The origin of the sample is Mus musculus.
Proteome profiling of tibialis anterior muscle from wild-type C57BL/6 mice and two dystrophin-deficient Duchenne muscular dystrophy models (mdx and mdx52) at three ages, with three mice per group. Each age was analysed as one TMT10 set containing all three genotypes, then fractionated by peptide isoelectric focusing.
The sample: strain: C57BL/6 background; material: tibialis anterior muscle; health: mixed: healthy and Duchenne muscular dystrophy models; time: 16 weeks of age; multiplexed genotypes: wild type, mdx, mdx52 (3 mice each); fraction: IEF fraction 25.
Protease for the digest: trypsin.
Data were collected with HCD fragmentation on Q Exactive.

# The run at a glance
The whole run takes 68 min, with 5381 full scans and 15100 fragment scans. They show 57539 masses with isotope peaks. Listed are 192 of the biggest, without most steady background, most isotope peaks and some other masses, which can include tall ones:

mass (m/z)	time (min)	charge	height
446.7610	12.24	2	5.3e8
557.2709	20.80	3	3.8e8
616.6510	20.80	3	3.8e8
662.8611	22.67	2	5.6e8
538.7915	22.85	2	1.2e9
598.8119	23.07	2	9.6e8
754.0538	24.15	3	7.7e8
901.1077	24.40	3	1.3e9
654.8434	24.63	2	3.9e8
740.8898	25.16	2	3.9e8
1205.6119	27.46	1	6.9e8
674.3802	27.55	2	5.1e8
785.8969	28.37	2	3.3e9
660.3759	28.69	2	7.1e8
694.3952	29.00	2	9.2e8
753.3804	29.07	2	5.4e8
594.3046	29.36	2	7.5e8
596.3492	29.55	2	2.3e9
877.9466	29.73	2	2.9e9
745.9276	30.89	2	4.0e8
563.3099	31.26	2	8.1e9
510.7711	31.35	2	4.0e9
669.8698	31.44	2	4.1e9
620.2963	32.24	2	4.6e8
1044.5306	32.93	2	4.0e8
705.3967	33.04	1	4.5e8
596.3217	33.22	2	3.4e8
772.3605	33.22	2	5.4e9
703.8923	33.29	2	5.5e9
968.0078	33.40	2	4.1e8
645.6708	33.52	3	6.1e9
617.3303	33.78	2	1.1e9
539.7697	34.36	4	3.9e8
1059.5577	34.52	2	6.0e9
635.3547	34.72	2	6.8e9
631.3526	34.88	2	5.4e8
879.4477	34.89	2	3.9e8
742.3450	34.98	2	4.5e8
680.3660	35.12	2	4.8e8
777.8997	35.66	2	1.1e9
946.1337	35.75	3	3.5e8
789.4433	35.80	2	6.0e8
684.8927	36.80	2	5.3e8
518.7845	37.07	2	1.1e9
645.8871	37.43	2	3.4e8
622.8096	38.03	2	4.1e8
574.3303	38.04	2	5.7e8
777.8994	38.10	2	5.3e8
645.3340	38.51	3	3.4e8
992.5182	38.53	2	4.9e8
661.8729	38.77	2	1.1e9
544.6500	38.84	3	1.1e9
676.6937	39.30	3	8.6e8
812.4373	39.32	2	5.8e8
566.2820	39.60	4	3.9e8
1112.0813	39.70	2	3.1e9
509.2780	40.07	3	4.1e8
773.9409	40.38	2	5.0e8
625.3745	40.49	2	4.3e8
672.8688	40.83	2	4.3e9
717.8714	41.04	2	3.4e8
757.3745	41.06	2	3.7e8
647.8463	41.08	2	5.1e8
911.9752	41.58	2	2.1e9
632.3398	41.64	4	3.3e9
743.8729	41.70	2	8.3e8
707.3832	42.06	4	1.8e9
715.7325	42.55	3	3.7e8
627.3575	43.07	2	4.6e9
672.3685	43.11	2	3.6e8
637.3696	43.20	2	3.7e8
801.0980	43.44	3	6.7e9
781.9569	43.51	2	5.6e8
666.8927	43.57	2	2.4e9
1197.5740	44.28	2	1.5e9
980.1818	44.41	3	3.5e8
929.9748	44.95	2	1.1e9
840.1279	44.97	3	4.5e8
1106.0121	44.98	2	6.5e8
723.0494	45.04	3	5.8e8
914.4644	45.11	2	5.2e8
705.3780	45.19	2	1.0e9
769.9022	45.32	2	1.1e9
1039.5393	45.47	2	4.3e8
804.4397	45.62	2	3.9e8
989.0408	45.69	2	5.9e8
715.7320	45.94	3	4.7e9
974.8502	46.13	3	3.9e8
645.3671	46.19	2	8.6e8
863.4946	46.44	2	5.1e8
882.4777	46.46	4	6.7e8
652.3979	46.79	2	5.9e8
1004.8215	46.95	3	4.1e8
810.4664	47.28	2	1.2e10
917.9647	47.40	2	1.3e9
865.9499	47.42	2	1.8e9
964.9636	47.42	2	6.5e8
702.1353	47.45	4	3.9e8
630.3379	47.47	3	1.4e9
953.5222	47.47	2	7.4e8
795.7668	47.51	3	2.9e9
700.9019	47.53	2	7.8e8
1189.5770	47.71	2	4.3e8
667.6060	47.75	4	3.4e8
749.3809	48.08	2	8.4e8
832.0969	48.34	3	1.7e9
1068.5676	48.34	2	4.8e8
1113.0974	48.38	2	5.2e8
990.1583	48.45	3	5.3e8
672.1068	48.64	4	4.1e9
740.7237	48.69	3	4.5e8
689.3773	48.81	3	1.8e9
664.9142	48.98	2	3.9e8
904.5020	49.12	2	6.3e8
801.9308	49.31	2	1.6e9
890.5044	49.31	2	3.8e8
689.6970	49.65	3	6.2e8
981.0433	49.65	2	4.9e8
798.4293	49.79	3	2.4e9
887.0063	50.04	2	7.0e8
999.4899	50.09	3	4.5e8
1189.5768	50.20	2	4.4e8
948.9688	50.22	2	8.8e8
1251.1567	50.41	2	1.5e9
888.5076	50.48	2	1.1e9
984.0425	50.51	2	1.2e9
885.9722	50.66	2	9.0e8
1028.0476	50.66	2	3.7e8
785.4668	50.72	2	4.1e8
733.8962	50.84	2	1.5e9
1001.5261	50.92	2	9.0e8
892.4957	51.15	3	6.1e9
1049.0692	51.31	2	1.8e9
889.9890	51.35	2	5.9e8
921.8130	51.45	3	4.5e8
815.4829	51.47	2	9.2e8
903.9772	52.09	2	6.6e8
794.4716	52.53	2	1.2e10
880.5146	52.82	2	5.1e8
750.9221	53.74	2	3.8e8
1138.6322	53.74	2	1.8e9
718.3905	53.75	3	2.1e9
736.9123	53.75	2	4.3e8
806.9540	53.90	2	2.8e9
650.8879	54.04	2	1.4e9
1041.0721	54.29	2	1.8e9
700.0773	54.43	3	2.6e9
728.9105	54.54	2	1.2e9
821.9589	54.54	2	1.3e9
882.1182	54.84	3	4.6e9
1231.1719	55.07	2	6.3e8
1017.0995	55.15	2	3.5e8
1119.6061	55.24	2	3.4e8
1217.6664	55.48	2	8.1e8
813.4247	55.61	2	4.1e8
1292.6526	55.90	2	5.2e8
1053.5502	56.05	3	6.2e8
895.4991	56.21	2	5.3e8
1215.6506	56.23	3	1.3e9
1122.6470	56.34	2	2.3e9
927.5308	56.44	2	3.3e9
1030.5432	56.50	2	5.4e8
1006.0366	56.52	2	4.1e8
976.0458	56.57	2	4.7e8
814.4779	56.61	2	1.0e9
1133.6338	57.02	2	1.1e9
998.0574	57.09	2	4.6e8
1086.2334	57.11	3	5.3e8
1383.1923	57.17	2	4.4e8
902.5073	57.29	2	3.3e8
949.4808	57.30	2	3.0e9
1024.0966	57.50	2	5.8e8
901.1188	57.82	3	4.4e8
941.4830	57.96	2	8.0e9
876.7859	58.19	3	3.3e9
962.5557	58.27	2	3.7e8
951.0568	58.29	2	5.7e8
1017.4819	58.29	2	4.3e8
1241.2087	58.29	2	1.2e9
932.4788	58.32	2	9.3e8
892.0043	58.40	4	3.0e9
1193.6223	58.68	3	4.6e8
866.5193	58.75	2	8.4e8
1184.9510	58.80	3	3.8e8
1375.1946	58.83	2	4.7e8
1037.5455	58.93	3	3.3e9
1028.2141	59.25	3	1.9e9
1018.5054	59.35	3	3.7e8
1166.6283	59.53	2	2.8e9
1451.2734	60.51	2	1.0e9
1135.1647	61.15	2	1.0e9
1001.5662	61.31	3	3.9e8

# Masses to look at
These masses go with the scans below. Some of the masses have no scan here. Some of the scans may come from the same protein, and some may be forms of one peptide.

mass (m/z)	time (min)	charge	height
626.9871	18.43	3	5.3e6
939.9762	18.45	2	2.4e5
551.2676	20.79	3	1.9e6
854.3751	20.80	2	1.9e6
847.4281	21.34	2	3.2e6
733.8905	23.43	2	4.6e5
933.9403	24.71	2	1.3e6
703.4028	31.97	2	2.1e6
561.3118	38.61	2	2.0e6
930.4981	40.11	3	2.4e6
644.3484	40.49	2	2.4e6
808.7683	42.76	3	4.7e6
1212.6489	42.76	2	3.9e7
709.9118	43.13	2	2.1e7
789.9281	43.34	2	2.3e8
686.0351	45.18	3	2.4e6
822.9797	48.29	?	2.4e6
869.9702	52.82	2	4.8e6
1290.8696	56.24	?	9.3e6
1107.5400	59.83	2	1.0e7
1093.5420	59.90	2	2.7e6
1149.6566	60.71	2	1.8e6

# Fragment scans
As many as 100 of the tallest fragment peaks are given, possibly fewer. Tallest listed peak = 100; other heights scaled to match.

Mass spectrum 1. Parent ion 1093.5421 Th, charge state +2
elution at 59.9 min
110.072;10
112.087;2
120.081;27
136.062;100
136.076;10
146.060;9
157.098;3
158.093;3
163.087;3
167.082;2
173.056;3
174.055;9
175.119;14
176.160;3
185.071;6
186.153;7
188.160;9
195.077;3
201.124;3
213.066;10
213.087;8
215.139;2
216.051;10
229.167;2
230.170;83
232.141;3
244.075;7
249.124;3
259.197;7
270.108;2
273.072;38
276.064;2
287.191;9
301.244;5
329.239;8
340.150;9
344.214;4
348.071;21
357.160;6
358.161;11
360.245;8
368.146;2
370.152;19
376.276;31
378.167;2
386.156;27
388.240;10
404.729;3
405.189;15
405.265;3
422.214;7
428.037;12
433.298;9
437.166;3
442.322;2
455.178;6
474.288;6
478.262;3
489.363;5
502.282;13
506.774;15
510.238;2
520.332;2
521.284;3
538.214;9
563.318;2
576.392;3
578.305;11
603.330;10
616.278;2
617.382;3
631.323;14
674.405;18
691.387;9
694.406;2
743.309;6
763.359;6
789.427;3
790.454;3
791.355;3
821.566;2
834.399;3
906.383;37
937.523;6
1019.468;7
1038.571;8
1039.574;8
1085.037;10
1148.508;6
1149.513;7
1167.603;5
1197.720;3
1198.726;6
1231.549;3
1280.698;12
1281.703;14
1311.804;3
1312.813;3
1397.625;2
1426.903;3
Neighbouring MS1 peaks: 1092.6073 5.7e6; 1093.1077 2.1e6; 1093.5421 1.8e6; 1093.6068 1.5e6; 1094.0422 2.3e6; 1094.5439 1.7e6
Identified fragments: 175.119 y1, 232.141 y2, 422.214 y3, 521.284 y4, 578.305 y5, 691.387 y6, 790.454 y7, 937.523 y8, 1038.571 y9, 1280.698 y11, 287.191 b1, 388.240 b2, 502.282 b3, 631.323 b4, 791.355 b5, 906.383 b6, 1019.468 b7, 1148.508 b8, 158.093 y1-NH3, 405.189 y3-NH3, 1231.549 b9-H2O, 259.197 a1, 360.245 a2, 474.288 a3, 603.330 a4, 763.359 a5, 1085.037 precursor-NH3++, 340.150 int. DIE-H2O, 358.161 int. DIE, 378.167 int. ETF, 112.087 immonium R-NH3, 120.081 immonium F, 230.170 cleaved tag, 1039.574 y9 isotope, 1149.513 b8 isotope, 1281.703 y11 isotope
Match: (tmt)-GTNEC(cam)DIETFVLGVW(kyn)GR
P(correct): 90%

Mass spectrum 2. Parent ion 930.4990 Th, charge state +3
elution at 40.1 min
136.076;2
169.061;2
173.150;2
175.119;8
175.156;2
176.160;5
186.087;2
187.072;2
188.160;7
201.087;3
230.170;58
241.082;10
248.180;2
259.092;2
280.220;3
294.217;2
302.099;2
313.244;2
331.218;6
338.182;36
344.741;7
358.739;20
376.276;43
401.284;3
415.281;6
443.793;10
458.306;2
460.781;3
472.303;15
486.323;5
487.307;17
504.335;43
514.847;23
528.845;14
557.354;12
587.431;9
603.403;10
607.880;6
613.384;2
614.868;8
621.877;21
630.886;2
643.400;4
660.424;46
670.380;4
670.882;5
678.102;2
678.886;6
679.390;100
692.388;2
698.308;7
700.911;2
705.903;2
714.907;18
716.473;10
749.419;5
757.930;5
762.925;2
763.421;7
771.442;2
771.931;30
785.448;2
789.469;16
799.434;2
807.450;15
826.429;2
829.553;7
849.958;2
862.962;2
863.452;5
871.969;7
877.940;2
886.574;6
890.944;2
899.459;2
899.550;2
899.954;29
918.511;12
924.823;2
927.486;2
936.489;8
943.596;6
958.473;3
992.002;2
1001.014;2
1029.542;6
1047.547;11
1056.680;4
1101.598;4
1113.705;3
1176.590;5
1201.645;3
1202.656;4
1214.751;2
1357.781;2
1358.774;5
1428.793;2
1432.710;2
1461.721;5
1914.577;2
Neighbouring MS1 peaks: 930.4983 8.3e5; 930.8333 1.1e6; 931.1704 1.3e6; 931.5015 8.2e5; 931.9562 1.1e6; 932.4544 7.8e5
Identified fragments: 376.276 y1, 504.335 y2, 603.403 y3, 660.424 y4, 789.469 y5, 918.511 y6, 1047.547 y7, 1176.590 y8, 1432.710 y11, 587.431 b1, 294.217 b1++, 716.473 b2, 358.739 b2++, 829.553 b3, 415.281 b3++, 886.574 b4, 443.793 b4++, 943.596 b5, 472.303 b5++, 1056.680 b6, 528.845 b6++, 1113.705 b7, 557.354 b7++, 621.877 b8++, 1357.781 b9, 679.390 b9++, 714.907 b10++, 771.931 b11++, 807.450 b12++, 871.969 b13++, 936.489 b14++, 1001.014 b15++, 486.323 y2-H2O, 487.307 y2-NH3, 643.400 y4-NH3, 1029.542 y7-H2O, 670.380 b9-H2O++, 670.882 b9-NH3++, 705.903 b10-H2O++, 762.925 b11-H2O++, 763.421 b11-NH3++, 862.962 b13-H2O++, 863.452 b13-NH3++, 927.486 b14-H2O++, 992.002 b15-H2O++, 924.823 precursor-NH3+++, 169.061 int. GE-H2O, 186.087 int. AN, 187.072 int. GE, 201.087 int. AE, 241.082 int. EE-H2O, 259.092 int. EE, 302.099 int. GED, 230.170 cleaved tag
Match: (tmt)-K(tmt)ELGGLGEDANAEEEEGVQK(tmt)
P(correct): 99%

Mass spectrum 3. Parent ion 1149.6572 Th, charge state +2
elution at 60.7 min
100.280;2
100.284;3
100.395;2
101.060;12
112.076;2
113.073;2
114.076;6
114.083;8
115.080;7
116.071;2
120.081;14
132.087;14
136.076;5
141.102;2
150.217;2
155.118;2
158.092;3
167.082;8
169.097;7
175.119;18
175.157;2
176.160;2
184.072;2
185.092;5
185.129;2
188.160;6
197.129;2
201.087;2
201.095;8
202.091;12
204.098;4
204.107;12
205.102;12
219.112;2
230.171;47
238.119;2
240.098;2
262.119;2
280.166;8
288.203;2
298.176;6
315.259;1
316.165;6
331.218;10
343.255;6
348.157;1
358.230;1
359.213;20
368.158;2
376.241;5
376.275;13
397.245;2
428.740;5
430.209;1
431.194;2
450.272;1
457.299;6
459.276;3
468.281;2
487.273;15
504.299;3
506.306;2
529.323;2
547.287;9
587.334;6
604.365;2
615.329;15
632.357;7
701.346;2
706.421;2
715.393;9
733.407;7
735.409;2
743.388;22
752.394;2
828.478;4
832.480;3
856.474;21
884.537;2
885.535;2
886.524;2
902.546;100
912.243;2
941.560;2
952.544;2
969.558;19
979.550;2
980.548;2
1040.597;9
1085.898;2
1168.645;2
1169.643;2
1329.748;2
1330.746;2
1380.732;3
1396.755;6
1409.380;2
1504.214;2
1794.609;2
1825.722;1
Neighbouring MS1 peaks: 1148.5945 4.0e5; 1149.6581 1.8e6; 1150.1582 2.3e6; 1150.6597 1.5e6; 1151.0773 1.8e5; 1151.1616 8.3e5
Identified fragments: 175.119 y1, 288.203 y2, 506.306 y4, 902.546 y8, 1329.748 y12, 359.213 b1, 487.273 b2, 615.329 b3, 743.388 b4, 856.474 b5, 969.558 b6, 1040.597 b7, 1168.645 b8, 1396.755 b10, 158.092 y1-NH3, 884.537 y8-H2O, 331.218 a1, 459.276 a2, 587.334 a3, 715.393 a4, 828.478 a5, 941.560 a6, 167.082 int. PS-H2O, 185.092 int. PS, 185.129 int. LA, 219.112 int. AF, 280.166 int. PSL-H2O, 298.176 int. PSL, 397.245 int. PSLV, 468.281 int. PSLVA, 120.081 immonium F, 230.171 cleaved tag, 1169.643 b8 isotope, 1330.746 y12 isotope
Match: (tmt)-EQQQLLAQLDPSLVAFLR
P(correct): 99%

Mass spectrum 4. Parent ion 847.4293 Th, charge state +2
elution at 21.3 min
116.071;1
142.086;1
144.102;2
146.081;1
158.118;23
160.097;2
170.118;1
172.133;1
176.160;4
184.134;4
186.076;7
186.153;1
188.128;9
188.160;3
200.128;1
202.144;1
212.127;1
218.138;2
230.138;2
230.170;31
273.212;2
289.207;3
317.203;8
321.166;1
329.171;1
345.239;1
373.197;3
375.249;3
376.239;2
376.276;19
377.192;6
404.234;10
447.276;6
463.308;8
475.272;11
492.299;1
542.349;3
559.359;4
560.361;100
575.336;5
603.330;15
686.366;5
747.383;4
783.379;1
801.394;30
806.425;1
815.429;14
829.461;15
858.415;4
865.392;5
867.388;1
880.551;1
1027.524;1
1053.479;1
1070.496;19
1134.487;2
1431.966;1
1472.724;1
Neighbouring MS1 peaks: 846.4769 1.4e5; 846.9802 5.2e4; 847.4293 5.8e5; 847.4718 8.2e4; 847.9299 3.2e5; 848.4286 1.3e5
Identified fragments: 376.276 y1, 463.308 y2, 560.361 y3, 829.461 y6, 317.203 b1, 404.234 b2, 475.272 b3, 603.330 b4, 865.392 b6, 1134.487 b9, 542.349 y3-H2O, 1027.524 y8-CH4SO, 686.366 b5-CH4SO, 801.394 b6-CH4SO, 858.415 b7-CH4SO, 1070.496 b9-CH4SO, 289.207 a1, 376.239 a2, 447.276 a3, 575.336 a4, 815.429 precursor-CH4SO++, 230.170 cleaved tag
Match: (tmt)-SSAQM(ox)DGPDPSK(tmt)
P(correct): 99%

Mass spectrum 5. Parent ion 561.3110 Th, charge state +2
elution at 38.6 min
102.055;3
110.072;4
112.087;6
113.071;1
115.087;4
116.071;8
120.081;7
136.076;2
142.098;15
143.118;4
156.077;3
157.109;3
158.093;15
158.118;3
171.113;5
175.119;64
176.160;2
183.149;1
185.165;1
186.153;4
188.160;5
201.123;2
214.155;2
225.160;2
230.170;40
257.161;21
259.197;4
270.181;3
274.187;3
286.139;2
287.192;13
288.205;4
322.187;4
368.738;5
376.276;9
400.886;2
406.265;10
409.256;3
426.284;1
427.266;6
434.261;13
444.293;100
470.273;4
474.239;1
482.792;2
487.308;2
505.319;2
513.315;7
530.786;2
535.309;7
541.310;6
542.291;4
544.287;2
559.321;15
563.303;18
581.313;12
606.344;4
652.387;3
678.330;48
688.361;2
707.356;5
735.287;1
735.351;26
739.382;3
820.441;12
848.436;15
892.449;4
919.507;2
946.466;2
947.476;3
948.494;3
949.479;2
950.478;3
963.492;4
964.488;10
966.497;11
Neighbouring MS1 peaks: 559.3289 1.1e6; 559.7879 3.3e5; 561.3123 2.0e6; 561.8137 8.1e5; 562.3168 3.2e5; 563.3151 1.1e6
Identified fragments: 175.119 y1, 274.187 y2, 444.293 y4, 559.321 y5, 688.361 y6, 287.192 b1, 434.261 b2, 563.303 b3, 678.330 b4, 735.351 b5, 848.436 b6, 157.109 y1-H2O, 158.093 y1-NH3, 257.161 y2-NH3, 426.284 y4-H2O, 427.266 y4-NH3, 541.310 y5-H2O, 542.291 y5-NH3, 259.197 a1, 406.265 a2, 535.309 a3, 707.356 a5, 820.441 a6, 143.118 int. GI-CO, 171.113 int. GI, 270.181 int. GIV, 286.139 int. DGI, 102.055 immonium E, 112.087 immonium R-NH3, 120.081 immonium F, 230.170 cleaved tag
Match: (tmt)-GFEDGIVR
P(correct): 99%

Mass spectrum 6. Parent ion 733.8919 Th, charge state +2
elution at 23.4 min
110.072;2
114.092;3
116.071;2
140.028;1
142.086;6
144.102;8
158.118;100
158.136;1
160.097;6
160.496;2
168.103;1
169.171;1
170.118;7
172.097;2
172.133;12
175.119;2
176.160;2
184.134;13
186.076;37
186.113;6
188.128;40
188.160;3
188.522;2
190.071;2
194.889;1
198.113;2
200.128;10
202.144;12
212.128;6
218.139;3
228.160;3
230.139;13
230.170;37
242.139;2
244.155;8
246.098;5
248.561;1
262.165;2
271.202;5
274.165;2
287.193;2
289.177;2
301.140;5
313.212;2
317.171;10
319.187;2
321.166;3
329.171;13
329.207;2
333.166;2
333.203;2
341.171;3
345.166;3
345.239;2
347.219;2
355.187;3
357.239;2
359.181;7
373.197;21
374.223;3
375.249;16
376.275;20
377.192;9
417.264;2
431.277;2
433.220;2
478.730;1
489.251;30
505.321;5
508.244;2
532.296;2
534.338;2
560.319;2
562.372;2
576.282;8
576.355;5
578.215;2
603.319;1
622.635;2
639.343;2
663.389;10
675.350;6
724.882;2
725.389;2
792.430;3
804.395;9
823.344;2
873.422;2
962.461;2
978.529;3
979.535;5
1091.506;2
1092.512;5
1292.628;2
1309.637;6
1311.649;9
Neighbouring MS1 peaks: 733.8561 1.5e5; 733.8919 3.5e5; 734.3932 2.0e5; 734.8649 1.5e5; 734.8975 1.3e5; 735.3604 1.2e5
Identified fragments: 376.275 y1, 505.321 y2, 576.355 y3, 663.389 y4, 792.430 y5, 978.529 y7, 287.193 b1, 374.223 b2, 489.251 b3, 576.282 b4, 675.350 b5, 804.395 b6, 962.461 b8, 1091.506 b9, 873.422 b7-H2O, 724.882 precursor-H2O++, 230.170 cleaved tag, 725.389 precursor-H2O++ isotope
Match: (tmt)-GSDSVESAEK(tmt)
P(correct): 99%

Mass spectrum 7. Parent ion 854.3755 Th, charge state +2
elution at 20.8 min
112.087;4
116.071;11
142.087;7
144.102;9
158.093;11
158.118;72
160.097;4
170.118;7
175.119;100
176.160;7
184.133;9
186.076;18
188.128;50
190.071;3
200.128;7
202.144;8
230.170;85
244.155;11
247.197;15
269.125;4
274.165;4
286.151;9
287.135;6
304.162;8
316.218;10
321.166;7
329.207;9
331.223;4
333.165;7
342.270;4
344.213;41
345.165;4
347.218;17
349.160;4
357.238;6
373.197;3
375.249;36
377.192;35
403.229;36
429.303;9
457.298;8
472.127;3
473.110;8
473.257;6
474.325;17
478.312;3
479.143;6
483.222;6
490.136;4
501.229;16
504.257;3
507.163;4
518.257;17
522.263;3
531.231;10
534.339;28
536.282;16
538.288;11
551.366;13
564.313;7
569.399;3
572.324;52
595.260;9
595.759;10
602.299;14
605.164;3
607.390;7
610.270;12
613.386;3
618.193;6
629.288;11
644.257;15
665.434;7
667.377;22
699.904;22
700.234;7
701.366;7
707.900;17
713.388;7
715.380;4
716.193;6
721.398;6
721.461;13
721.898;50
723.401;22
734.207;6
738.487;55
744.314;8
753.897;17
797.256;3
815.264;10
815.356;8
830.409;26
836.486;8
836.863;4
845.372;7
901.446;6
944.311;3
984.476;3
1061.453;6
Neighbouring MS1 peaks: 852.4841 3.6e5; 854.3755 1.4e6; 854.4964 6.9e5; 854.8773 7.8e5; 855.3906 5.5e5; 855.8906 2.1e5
Identified fragments: nothing assigned
Match: unknown

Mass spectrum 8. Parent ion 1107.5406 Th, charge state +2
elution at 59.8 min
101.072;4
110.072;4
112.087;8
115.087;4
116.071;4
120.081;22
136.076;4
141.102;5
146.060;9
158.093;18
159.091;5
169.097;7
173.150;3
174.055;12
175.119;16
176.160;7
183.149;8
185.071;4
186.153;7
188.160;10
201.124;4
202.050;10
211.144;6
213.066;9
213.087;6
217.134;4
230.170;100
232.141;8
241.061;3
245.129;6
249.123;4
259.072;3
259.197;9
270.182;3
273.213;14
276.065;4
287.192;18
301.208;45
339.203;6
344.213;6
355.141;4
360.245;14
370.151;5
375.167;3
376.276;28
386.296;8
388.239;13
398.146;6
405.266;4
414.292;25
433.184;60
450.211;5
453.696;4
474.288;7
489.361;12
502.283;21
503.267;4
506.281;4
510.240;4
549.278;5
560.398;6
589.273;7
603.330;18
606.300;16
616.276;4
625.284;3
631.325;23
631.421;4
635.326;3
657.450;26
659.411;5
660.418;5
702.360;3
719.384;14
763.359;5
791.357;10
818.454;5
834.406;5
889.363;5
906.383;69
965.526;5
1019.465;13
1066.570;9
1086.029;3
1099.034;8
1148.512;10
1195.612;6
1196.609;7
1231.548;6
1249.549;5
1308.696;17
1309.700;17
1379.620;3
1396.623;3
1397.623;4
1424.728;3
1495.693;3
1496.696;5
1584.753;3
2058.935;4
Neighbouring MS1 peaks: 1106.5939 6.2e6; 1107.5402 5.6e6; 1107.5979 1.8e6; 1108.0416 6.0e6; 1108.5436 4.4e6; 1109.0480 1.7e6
Compared with scan 1, this peptide measures about 28.00 Da heavier. The peaks in common include that scan's b3, b4, b5, b6, b7, b8, y1 and y2. Moved by the same mass: scan 1's y3 to 450.211, y4 to 549.278, y5 to 606.300, y6 to 719.384, y7 to 818.454.
Identified fragments: 175.119 y1, 232.141 y2, 450.211 y3, 549.278 y4, 606.300 y5, 719.384 y6, 818.454 y7, 965.526 y8, 1066.570 y9, 1195.612 y10, 1308.696 y11, 287.192 b1, 388.239 b2, 502.283 b3, 631.325 b4, 791.357 b5, 906.383 b6, 1019.465 b7, 1148.512 b8, 1249.549 b9, 1396.623 b10, 1495.693 b11, 158.093 y1-NH3, 433.184 y3-NH3, 589.273 y5-NH3, 702.360 y6-NH3, 889.363 b6-NH3, 1231.548 b9-H2O, 259.197 a1, 360.245 a2, 474.288 a3, 603.330 a4, 763.359 a5, 1099.034 precursor-NH3++, 249.123 int. TF, 270.182 int. VLG, 276.065 int. C(cam)D, 375.167 int. GVW(diox), 112.087 immonium R-NH3, 120.081 immonium F, 159.091 immonium W, 230.170 cleaved tag, 1196.609 y10 isotope, 1309.700 y11 isotope, 1397.623 b10 isotope, 1496.696 b11 isotope
Match: (tmt)-GTNEC(cam)DIETFVLGVW(diox)GR
P(correct): 90%

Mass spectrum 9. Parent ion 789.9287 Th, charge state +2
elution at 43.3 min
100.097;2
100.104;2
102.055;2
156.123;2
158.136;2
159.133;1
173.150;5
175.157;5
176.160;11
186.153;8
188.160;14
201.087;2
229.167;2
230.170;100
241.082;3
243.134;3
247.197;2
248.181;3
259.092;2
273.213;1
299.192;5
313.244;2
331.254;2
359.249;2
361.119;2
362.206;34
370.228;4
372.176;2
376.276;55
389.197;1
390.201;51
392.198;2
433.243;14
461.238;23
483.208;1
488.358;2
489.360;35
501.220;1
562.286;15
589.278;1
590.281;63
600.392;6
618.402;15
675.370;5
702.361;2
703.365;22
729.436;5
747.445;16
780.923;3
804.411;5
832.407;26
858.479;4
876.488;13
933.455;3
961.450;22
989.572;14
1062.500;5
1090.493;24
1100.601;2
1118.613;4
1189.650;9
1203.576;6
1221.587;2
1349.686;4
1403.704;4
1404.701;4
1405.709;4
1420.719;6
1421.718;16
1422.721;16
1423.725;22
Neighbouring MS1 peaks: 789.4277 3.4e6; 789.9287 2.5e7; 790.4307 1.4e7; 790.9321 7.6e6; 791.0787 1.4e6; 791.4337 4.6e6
Identified fragments: 376.276 y1, 489.360 y2, 618.402 y3, 747.445 y4, 876.488 y5, 989.572 y6, 1118.613 y7, 1189.650 y8, 390.201 b1, 461.238 b2, 590.281 b3, 703.365 b4, 832.407 b5, 961.450 b6, 1090.493 b7, 1203.576 b8, 359.249 y1-NH3, 600.392 y3-H2O, 729.436 y4-H2O, 858.479 y5-H2O, 1100.601 y7-H2O, 362.206 a1, 433.243 a2, 562.286 a3, 675.370 a4, 804.411 a5, 933.455 a6, 1062.500 a7, 780.923 precursor-H2O++, 201.087 int. AE, 241.082 int. EE-H2O, 243.134 int. EL, 259.092 int. EE, 372.176 int. ELE, 501.220 int. ELEE, 102.055 immonium E, 230.170 cleaved tag
Match: (tmt)-C(cam)AELEEELK(tmt)
P(correct): 99%

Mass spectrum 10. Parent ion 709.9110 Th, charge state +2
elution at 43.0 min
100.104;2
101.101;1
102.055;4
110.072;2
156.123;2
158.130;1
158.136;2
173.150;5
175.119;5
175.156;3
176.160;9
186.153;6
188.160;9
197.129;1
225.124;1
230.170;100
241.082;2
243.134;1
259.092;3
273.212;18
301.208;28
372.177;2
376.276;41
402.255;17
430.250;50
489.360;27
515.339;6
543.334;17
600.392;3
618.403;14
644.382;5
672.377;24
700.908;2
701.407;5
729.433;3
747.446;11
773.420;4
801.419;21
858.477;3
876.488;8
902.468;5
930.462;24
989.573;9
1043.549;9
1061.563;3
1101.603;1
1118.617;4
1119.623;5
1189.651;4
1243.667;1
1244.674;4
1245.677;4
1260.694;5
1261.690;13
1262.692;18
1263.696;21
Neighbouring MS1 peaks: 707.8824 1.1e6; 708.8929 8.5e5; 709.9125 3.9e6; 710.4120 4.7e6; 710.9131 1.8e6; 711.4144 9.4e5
Against scan 9, the neutral mass is about 160.04 Da lighter. Shared peaks include scan 9's y1, y2, y3, y4, y5, y6 and y7. Moved by the same mass: scan 9's b2 to 301.208 (b1 here), b3 to 430.250 (b2 here), b4 to 543.334 (b3 here), b5 to 672.377 (b4 here), b6 to 801.419 (b5 here).
Identified fragments: 376.276 y1, 489.360 y2, 618.403 y3, 747.446 y4, 876.488 y5, 989.573 y6, 1118.617 y7, 301.208 b1, 430.250 b2, 543.334 b3, 672.377 b4, 801.419 b5, 930.462 b6, 1043.549 b7, 600.392 y3-H2O, 729.433 y4-H2O, 858.477 y5-H2O, 273.212 a1, 402.255 a2, 515.339 a3, 644.382 a4, 773.420 a5, 902.468 a6, 700.908 precursor-H2O++, 225.124 int. EL-H2O, 241.082 int. EE-H2O, 243.134 int. EL, 259.092 int. EE, 372.177 int. ELE, 102.055 immonium E, 230.170 cleaved tag, 1119.623 y7 isotope
Match: (tmt)-AELEEELK(tmt)
P(correct): 99%

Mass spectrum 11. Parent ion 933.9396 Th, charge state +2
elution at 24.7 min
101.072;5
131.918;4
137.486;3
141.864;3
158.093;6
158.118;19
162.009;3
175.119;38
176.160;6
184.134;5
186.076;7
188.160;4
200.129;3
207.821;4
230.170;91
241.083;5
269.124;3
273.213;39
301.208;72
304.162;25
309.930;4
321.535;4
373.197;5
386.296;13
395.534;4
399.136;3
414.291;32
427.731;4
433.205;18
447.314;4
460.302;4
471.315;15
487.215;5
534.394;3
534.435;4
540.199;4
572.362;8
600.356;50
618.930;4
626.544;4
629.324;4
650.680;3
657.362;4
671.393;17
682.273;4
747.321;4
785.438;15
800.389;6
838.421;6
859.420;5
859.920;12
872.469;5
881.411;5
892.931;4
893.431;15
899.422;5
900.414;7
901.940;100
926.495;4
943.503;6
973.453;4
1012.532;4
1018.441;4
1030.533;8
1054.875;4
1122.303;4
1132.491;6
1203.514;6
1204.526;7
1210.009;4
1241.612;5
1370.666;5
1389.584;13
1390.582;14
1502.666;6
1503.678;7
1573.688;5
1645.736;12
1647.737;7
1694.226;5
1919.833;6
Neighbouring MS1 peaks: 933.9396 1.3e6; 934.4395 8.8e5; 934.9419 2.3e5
Identified fragments: 175.119 y1, 304.162 y2, 433.205 y3, 301.208 b1, 414.291 b2, 471.315 b3, 600.356 b4, 671.393 b5, 785.438 b6, 872.469 b7, 943.503 b8, 1030.533 b9, 158.093 y1-NH3, 1018.441 y9-CH4SO, 1132.491 y10-CH4SO, 1389.584 y13-CH4SO, 1502.666 y14-CH4SO, 1012.532 b9-H2O, 273.213 a1, 386.296 a2, 572.362 a4, 901.940 precursor-CH4SO++, 101.072 immonium Q, 230.170 cleaved tag, 1390.582 y13-CH4SO isotope, 1503.678 y14-CH4SO isotope
Match: (tmt)-ALGEANSASM(ox)QEEER
P(correct): 99%

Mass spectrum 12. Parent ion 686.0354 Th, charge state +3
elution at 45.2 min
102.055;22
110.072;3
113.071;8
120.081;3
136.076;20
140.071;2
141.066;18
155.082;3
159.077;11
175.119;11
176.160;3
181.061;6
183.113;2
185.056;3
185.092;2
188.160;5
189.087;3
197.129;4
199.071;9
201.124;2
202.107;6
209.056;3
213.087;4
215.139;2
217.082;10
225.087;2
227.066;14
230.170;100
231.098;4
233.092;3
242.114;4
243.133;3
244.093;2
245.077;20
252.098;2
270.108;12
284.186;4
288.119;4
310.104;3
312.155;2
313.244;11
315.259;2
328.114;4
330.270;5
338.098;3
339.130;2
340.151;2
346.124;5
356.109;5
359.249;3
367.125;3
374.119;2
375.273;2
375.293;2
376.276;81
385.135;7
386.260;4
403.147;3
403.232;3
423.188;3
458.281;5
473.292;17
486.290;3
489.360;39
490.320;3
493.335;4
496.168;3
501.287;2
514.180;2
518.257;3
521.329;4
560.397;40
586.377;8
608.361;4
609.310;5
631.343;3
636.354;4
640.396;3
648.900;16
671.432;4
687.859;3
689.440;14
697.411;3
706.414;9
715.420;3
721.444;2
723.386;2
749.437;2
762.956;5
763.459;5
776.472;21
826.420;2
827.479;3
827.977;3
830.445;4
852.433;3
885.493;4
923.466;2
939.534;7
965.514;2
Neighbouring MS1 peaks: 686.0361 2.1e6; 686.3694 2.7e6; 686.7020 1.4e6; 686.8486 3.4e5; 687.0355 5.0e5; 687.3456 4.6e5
Identified fragments: 376.276 y1, 489.360 y2, 560.397 y3, 689.440 y4, 776.472 y5, 939.534 y6, 648.900 y7++, 706.414 y8++, 762.956 y9++, 827.479 y10++, 159.077 b2, 288.119 b3, 403.147 b4, 359.249 y1-NH3, 671.432 y4-H2O, 697.411 y8-H2O++, 141.066 b2-H2O, 270.108 b3-H2O, 385.135 b4-H2O, 514.180 b5-H2O, 189.087 int. SE-CO, 199.071 int. SE-H2O, 213.087 int. TE-H2O, 215.139 int. EL-CO, 217.082 int. SE, 227.066 int. ED-H2O, 231.098 int. TE, 243.133 int. EL, 245.077 int. ED, 328.114 int. TED-H2O, 346.124 int. TED, 356.109 int. EDE-H2O, 374.119 int. EDE, 473.292 int. DK(tmt), 493.335 int. K(tmt)Y-CO, 521.329 int. K(tmt)Y, 586.377 int. LDK(tmt), 608.361 int. K(tmt)YS, 636.354 int. DK(tmt)Y, 715.420 int. ELDK(tmt), 723.386 int. DK(tmt)YS, 749.437 int. LDK(tmt)Y, 102.055 immonium E, 136.076 immonium Y, 230.170 cleaved tag, 763.459 y9++ isotope, 827.977 y10++ isotope
Match: GTEDELDK(tmt)YSEALK(tmt)
P(correct): 99%

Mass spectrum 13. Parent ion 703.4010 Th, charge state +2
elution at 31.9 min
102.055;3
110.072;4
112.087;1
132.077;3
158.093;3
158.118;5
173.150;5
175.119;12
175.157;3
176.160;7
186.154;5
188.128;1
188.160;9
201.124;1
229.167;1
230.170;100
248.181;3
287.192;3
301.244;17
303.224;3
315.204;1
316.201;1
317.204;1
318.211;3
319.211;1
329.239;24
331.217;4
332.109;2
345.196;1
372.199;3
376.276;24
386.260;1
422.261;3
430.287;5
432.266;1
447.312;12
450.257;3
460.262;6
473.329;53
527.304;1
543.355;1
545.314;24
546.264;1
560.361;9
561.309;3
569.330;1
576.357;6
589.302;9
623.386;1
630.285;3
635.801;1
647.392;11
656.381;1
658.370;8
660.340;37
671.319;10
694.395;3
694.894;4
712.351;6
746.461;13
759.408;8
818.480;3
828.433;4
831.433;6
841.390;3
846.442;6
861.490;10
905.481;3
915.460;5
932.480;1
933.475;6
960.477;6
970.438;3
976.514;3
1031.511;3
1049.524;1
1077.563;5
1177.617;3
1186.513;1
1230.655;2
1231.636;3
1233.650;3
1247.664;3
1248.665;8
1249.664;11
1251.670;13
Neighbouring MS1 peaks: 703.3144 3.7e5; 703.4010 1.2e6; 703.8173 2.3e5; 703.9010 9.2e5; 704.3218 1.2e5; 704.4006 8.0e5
Identified fragments: 376.276 y1, 473.329 y2, 560.361 y3, 647.392 y4, 746.461 y5, 861.490 y6, 976.514 y7, 1077.563 y8, 329.239 b1, 430.287 b2, 545.314 b3, 660.340 b4, 759.408 b5, 846.442 b6, 933.475 b7, 527.304 b3-H2O, 828.433 b6-H2O, 915.460 b7-H2O, 301.244 a1, 905.481 a7, 694.395 precursor-H2O++, 694.894 precursor-NH3++, 332.109 int. TDD, 230.170 cleaved tag
Match: (tmt)-VTDDVSSPK(tmt)
P(correct): 99%

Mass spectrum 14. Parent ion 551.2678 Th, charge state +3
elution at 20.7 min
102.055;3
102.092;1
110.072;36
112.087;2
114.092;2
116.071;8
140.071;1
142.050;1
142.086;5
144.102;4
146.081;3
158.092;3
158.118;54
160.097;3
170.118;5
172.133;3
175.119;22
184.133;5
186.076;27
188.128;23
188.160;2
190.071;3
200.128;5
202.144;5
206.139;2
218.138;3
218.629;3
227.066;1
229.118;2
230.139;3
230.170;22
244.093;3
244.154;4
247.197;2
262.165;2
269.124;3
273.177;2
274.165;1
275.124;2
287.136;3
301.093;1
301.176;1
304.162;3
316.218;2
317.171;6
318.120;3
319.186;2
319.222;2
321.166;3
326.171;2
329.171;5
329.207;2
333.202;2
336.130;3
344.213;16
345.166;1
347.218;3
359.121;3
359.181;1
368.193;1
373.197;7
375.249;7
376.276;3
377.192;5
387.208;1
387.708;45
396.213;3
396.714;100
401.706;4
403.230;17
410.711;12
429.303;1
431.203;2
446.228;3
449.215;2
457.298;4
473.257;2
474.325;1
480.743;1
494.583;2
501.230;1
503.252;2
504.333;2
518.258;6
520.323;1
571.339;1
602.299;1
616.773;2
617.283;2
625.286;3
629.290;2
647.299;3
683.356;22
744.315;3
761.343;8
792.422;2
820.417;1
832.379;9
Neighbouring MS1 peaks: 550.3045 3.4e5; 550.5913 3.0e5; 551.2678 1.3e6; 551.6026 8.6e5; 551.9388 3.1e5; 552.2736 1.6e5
Identified fragments: 175.119 y1, 304.162 y2, 403.230 y3, 518.258 y4, 647.299 y5, 761.343 y6, 832.379 y7, 344.213 b1, 457.298 b2, 683.356 b4, 820.417 b5, 410.711 b5++, 446.228 b6++, 503.252 b7++, 625.286 b9++, 158.092 y1-NH3, 287.136 y2-NH3, 501.230 y4-NH3, 629.290 y5-H2O, 744.315 y6-NH3, 401.706 b5-H2O++, 616.773 b9-NH3++, 316.218 a1, 429.303 a2, 792.422 a5, 359.121 int. NED, 102.055 immonium E, 110.072 immonium H, 112.087 immonium R-NH3, 230.170 cleaved tag
Match: (tmt)-NID(-h2o)EHANEDVER
P(correct): 80%
Could also be: (tmt)-NIDE(-h2o)HANEDVER, 10%

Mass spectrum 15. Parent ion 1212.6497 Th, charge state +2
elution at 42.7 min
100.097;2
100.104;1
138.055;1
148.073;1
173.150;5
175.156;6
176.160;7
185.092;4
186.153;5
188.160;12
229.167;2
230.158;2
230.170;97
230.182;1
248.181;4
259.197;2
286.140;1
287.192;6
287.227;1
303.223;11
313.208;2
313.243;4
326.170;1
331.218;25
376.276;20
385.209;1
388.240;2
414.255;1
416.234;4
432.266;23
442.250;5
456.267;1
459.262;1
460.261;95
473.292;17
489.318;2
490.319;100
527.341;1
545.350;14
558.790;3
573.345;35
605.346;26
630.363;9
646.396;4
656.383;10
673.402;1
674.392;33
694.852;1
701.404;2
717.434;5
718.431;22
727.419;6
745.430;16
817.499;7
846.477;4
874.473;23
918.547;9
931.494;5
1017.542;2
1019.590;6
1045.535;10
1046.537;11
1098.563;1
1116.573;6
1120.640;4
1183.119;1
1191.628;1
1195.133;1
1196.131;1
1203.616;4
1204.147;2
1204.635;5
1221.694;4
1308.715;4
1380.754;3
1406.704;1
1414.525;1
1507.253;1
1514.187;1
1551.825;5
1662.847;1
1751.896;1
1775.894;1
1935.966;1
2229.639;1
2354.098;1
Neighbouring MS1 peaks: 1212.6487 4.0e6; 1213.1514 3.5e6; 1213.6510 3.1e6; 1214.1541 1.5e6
Identified fragments: 376.276 y1, 490.319 y2, 605.346 y3, 718.431 y4, 817.499 y5, 918.547 y6, 1019.590 y7, 1120.640 y8, 1221.694 y9, 1308.715 y10, 331.218 b1, 460.261 b2, 573.345 b3, 674.392 b4, 745.430 b5, 874.473 b6, 931.494 b7, 1045.535 b8, 1116.573 b9, 1203.616 b10, 473.292 y2-NH3, 701.404 y4-NH3, 1662.847 y14-NH3, 442.250 b2-H2O, 656.383 b4-H2O, 727.419 b5-H2O, 1098.563 b9-H2O, 303.223 a1, 432.266 a2, 545.350 a3, 646.396 a4, 717.434 a5, 846.477 a6, 1017.542 a8, 230.170 cleaved tag, 1046.537 b8 isotope
Match: (tmt)-TEITAEGNASTTTTVIDNK(tmt)
P(correct): 99%

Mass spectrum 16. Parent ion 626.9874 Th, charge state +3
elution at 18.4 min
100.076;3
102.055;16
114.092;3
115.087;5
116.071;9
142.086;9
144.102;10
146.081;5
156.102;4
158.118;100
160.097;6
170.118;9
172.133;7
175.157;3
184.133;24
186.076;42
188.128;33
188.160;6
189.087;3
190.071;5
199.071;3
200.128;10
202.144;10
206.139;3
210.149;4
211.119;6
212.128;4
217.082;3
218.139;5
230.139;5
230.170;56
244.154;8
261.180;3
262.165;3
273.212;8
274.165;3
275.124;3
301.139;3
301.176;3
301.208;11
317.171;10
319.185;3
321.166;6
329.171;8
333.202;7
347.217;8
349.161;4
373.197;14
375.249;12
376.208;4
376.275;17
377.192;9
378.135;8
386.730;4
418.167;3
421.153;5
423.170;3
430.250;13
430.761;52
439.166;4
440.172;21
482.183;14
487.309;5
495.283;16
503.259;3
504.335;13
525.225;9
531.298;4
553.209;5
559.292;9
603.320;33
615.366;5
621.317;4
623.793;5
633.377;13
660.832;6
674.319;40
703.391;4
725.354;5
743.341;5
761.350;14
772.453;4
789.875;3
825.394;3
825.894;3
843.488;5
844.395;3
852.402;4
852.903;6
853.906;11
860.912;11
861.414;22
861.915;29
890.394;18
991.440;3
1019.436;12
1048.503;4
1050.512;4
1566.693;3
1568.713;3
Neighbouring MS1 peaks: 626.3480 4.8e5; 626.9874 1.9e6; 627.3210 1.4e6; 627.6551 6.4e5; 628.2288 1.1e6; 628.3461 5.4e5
Identified fragments: 376.275 y1, 504.335 y2, 633.377 y3, 430.761 y5++, 495.283 y6++, 603.320 y8++, 660.832 y9++, 725.354 y10++, 789.875 y11++, 301.208 b1, 430.250 b2, 559.292 b3, 674.319 b4, 761.350 b5, 890.394 b6, 1019.436 b7, 623.793 b9++, 487.309 y2-NH3, 244.154 y2-NH3++, 615.366 y3-H2O, 772.453 y4-NH3, 386.730 y4-NH3++, 843.488 y5-NH3, 743.341 b5-H2O, 273.212 a1, 531.298 a3, 991.440 a7, 102.055 immonium E, 230.170 cleaved tag
Match: (tmt)-AEEDSEEAREQK(tmt)
P(correct): 99%

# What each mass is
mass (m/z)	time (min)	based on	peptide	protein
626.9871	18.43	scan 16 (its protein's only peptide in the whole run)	(tmt)-AEEDSEEAREQK(tmt)	Cdc37 (rests on one peptide)
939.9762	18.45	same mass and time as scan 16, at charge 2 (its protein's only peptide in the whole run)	(tmt)-AEEDSEEAREQK(tmt)	Cdc37 (rests on one peptide)
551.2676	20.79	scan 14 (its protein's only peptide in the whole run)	(tmt)-NID(-h2o)EHANEDVER (site uncertain)	Rab10 (rests on one peptide)
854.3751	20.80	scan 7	unassigned	-
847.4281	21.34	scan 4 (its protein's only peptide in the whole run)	(tmt)-SSAQM(ox)DGPDPSK(tmt)	Nmnat3 (rests on one peptide)
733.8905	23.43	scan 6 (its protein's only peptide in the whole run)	(tmt)-GSDSVESAEK(tmt)	Nme2 (rests on one peptide)
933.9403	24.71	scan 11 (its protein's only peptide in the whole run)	(tmt)-ALGEANSASM(ox)QEEER	Nek3 (rests on one peptide)
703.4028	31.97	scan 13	(tmt)-VTDDVSSPK(tmt)	Trdn
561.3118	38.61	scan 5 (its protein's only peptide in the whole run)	(tmt)-GFEDGIVR	Nfu1 (rests on one peptide)
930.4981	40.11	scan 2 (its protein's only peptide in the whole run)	(tmt)-K(tmt)ELGGLGEDANAEEEEGVQK(tmt)	Cnpy3 (rests on one peptide)
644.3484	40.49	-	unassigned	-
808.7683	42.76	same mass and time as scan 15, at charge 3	(tmt)-TEITAEGNASTTTTVIDNK(tmt)	Trdn
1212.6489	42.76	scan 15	(tmt)-TEITAEGNASTTTTVIDNK(tmt)	Trdn
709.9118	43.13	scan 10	(tmt)-AELEEELK(tmt)	Tpm1 (or a close relative)
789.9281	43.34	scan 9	(tmt)-C(cam)AELEEELK(tmt)	Tpm1
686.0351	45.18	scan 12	GTEDELDK(tmt)YSEALK(tmt)	Tpm1 (or a close relative)
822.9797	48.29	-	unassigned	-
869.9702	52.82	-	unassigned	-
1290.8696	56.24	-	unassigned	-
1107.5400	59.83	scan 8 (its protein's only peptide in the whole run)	(tmt)-GTNEC(cam)DIETFVLGVW(diox)GR	Tinagl1 (rests on one peptide)
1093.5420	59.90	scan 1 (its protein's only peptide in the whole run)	(tmt)-GTNEC(cam)DIETFVLGVW(kyn)GR	Tinagl1 (rests on one peptide)
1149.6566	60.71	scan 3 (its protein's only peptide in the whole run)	(tmt)-EQQQLLAQLDPSLVAFLR	Rpap1 (rests on one peptide)

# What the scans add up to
- Scans 9, 10 and 12: 3 peptides of Tropomyosin alpha-1 chain (Tpm1, P58771). These scans cover residues 52-65 and 190-198 of its 284 residues. 2 of the peptides could also come from a close relative.
- Scans 13 and 15: 2 peptides of Triadin (Trdn, E9Q9K5). These scans cover residues 2-20 and 636-644 of its 693 residues.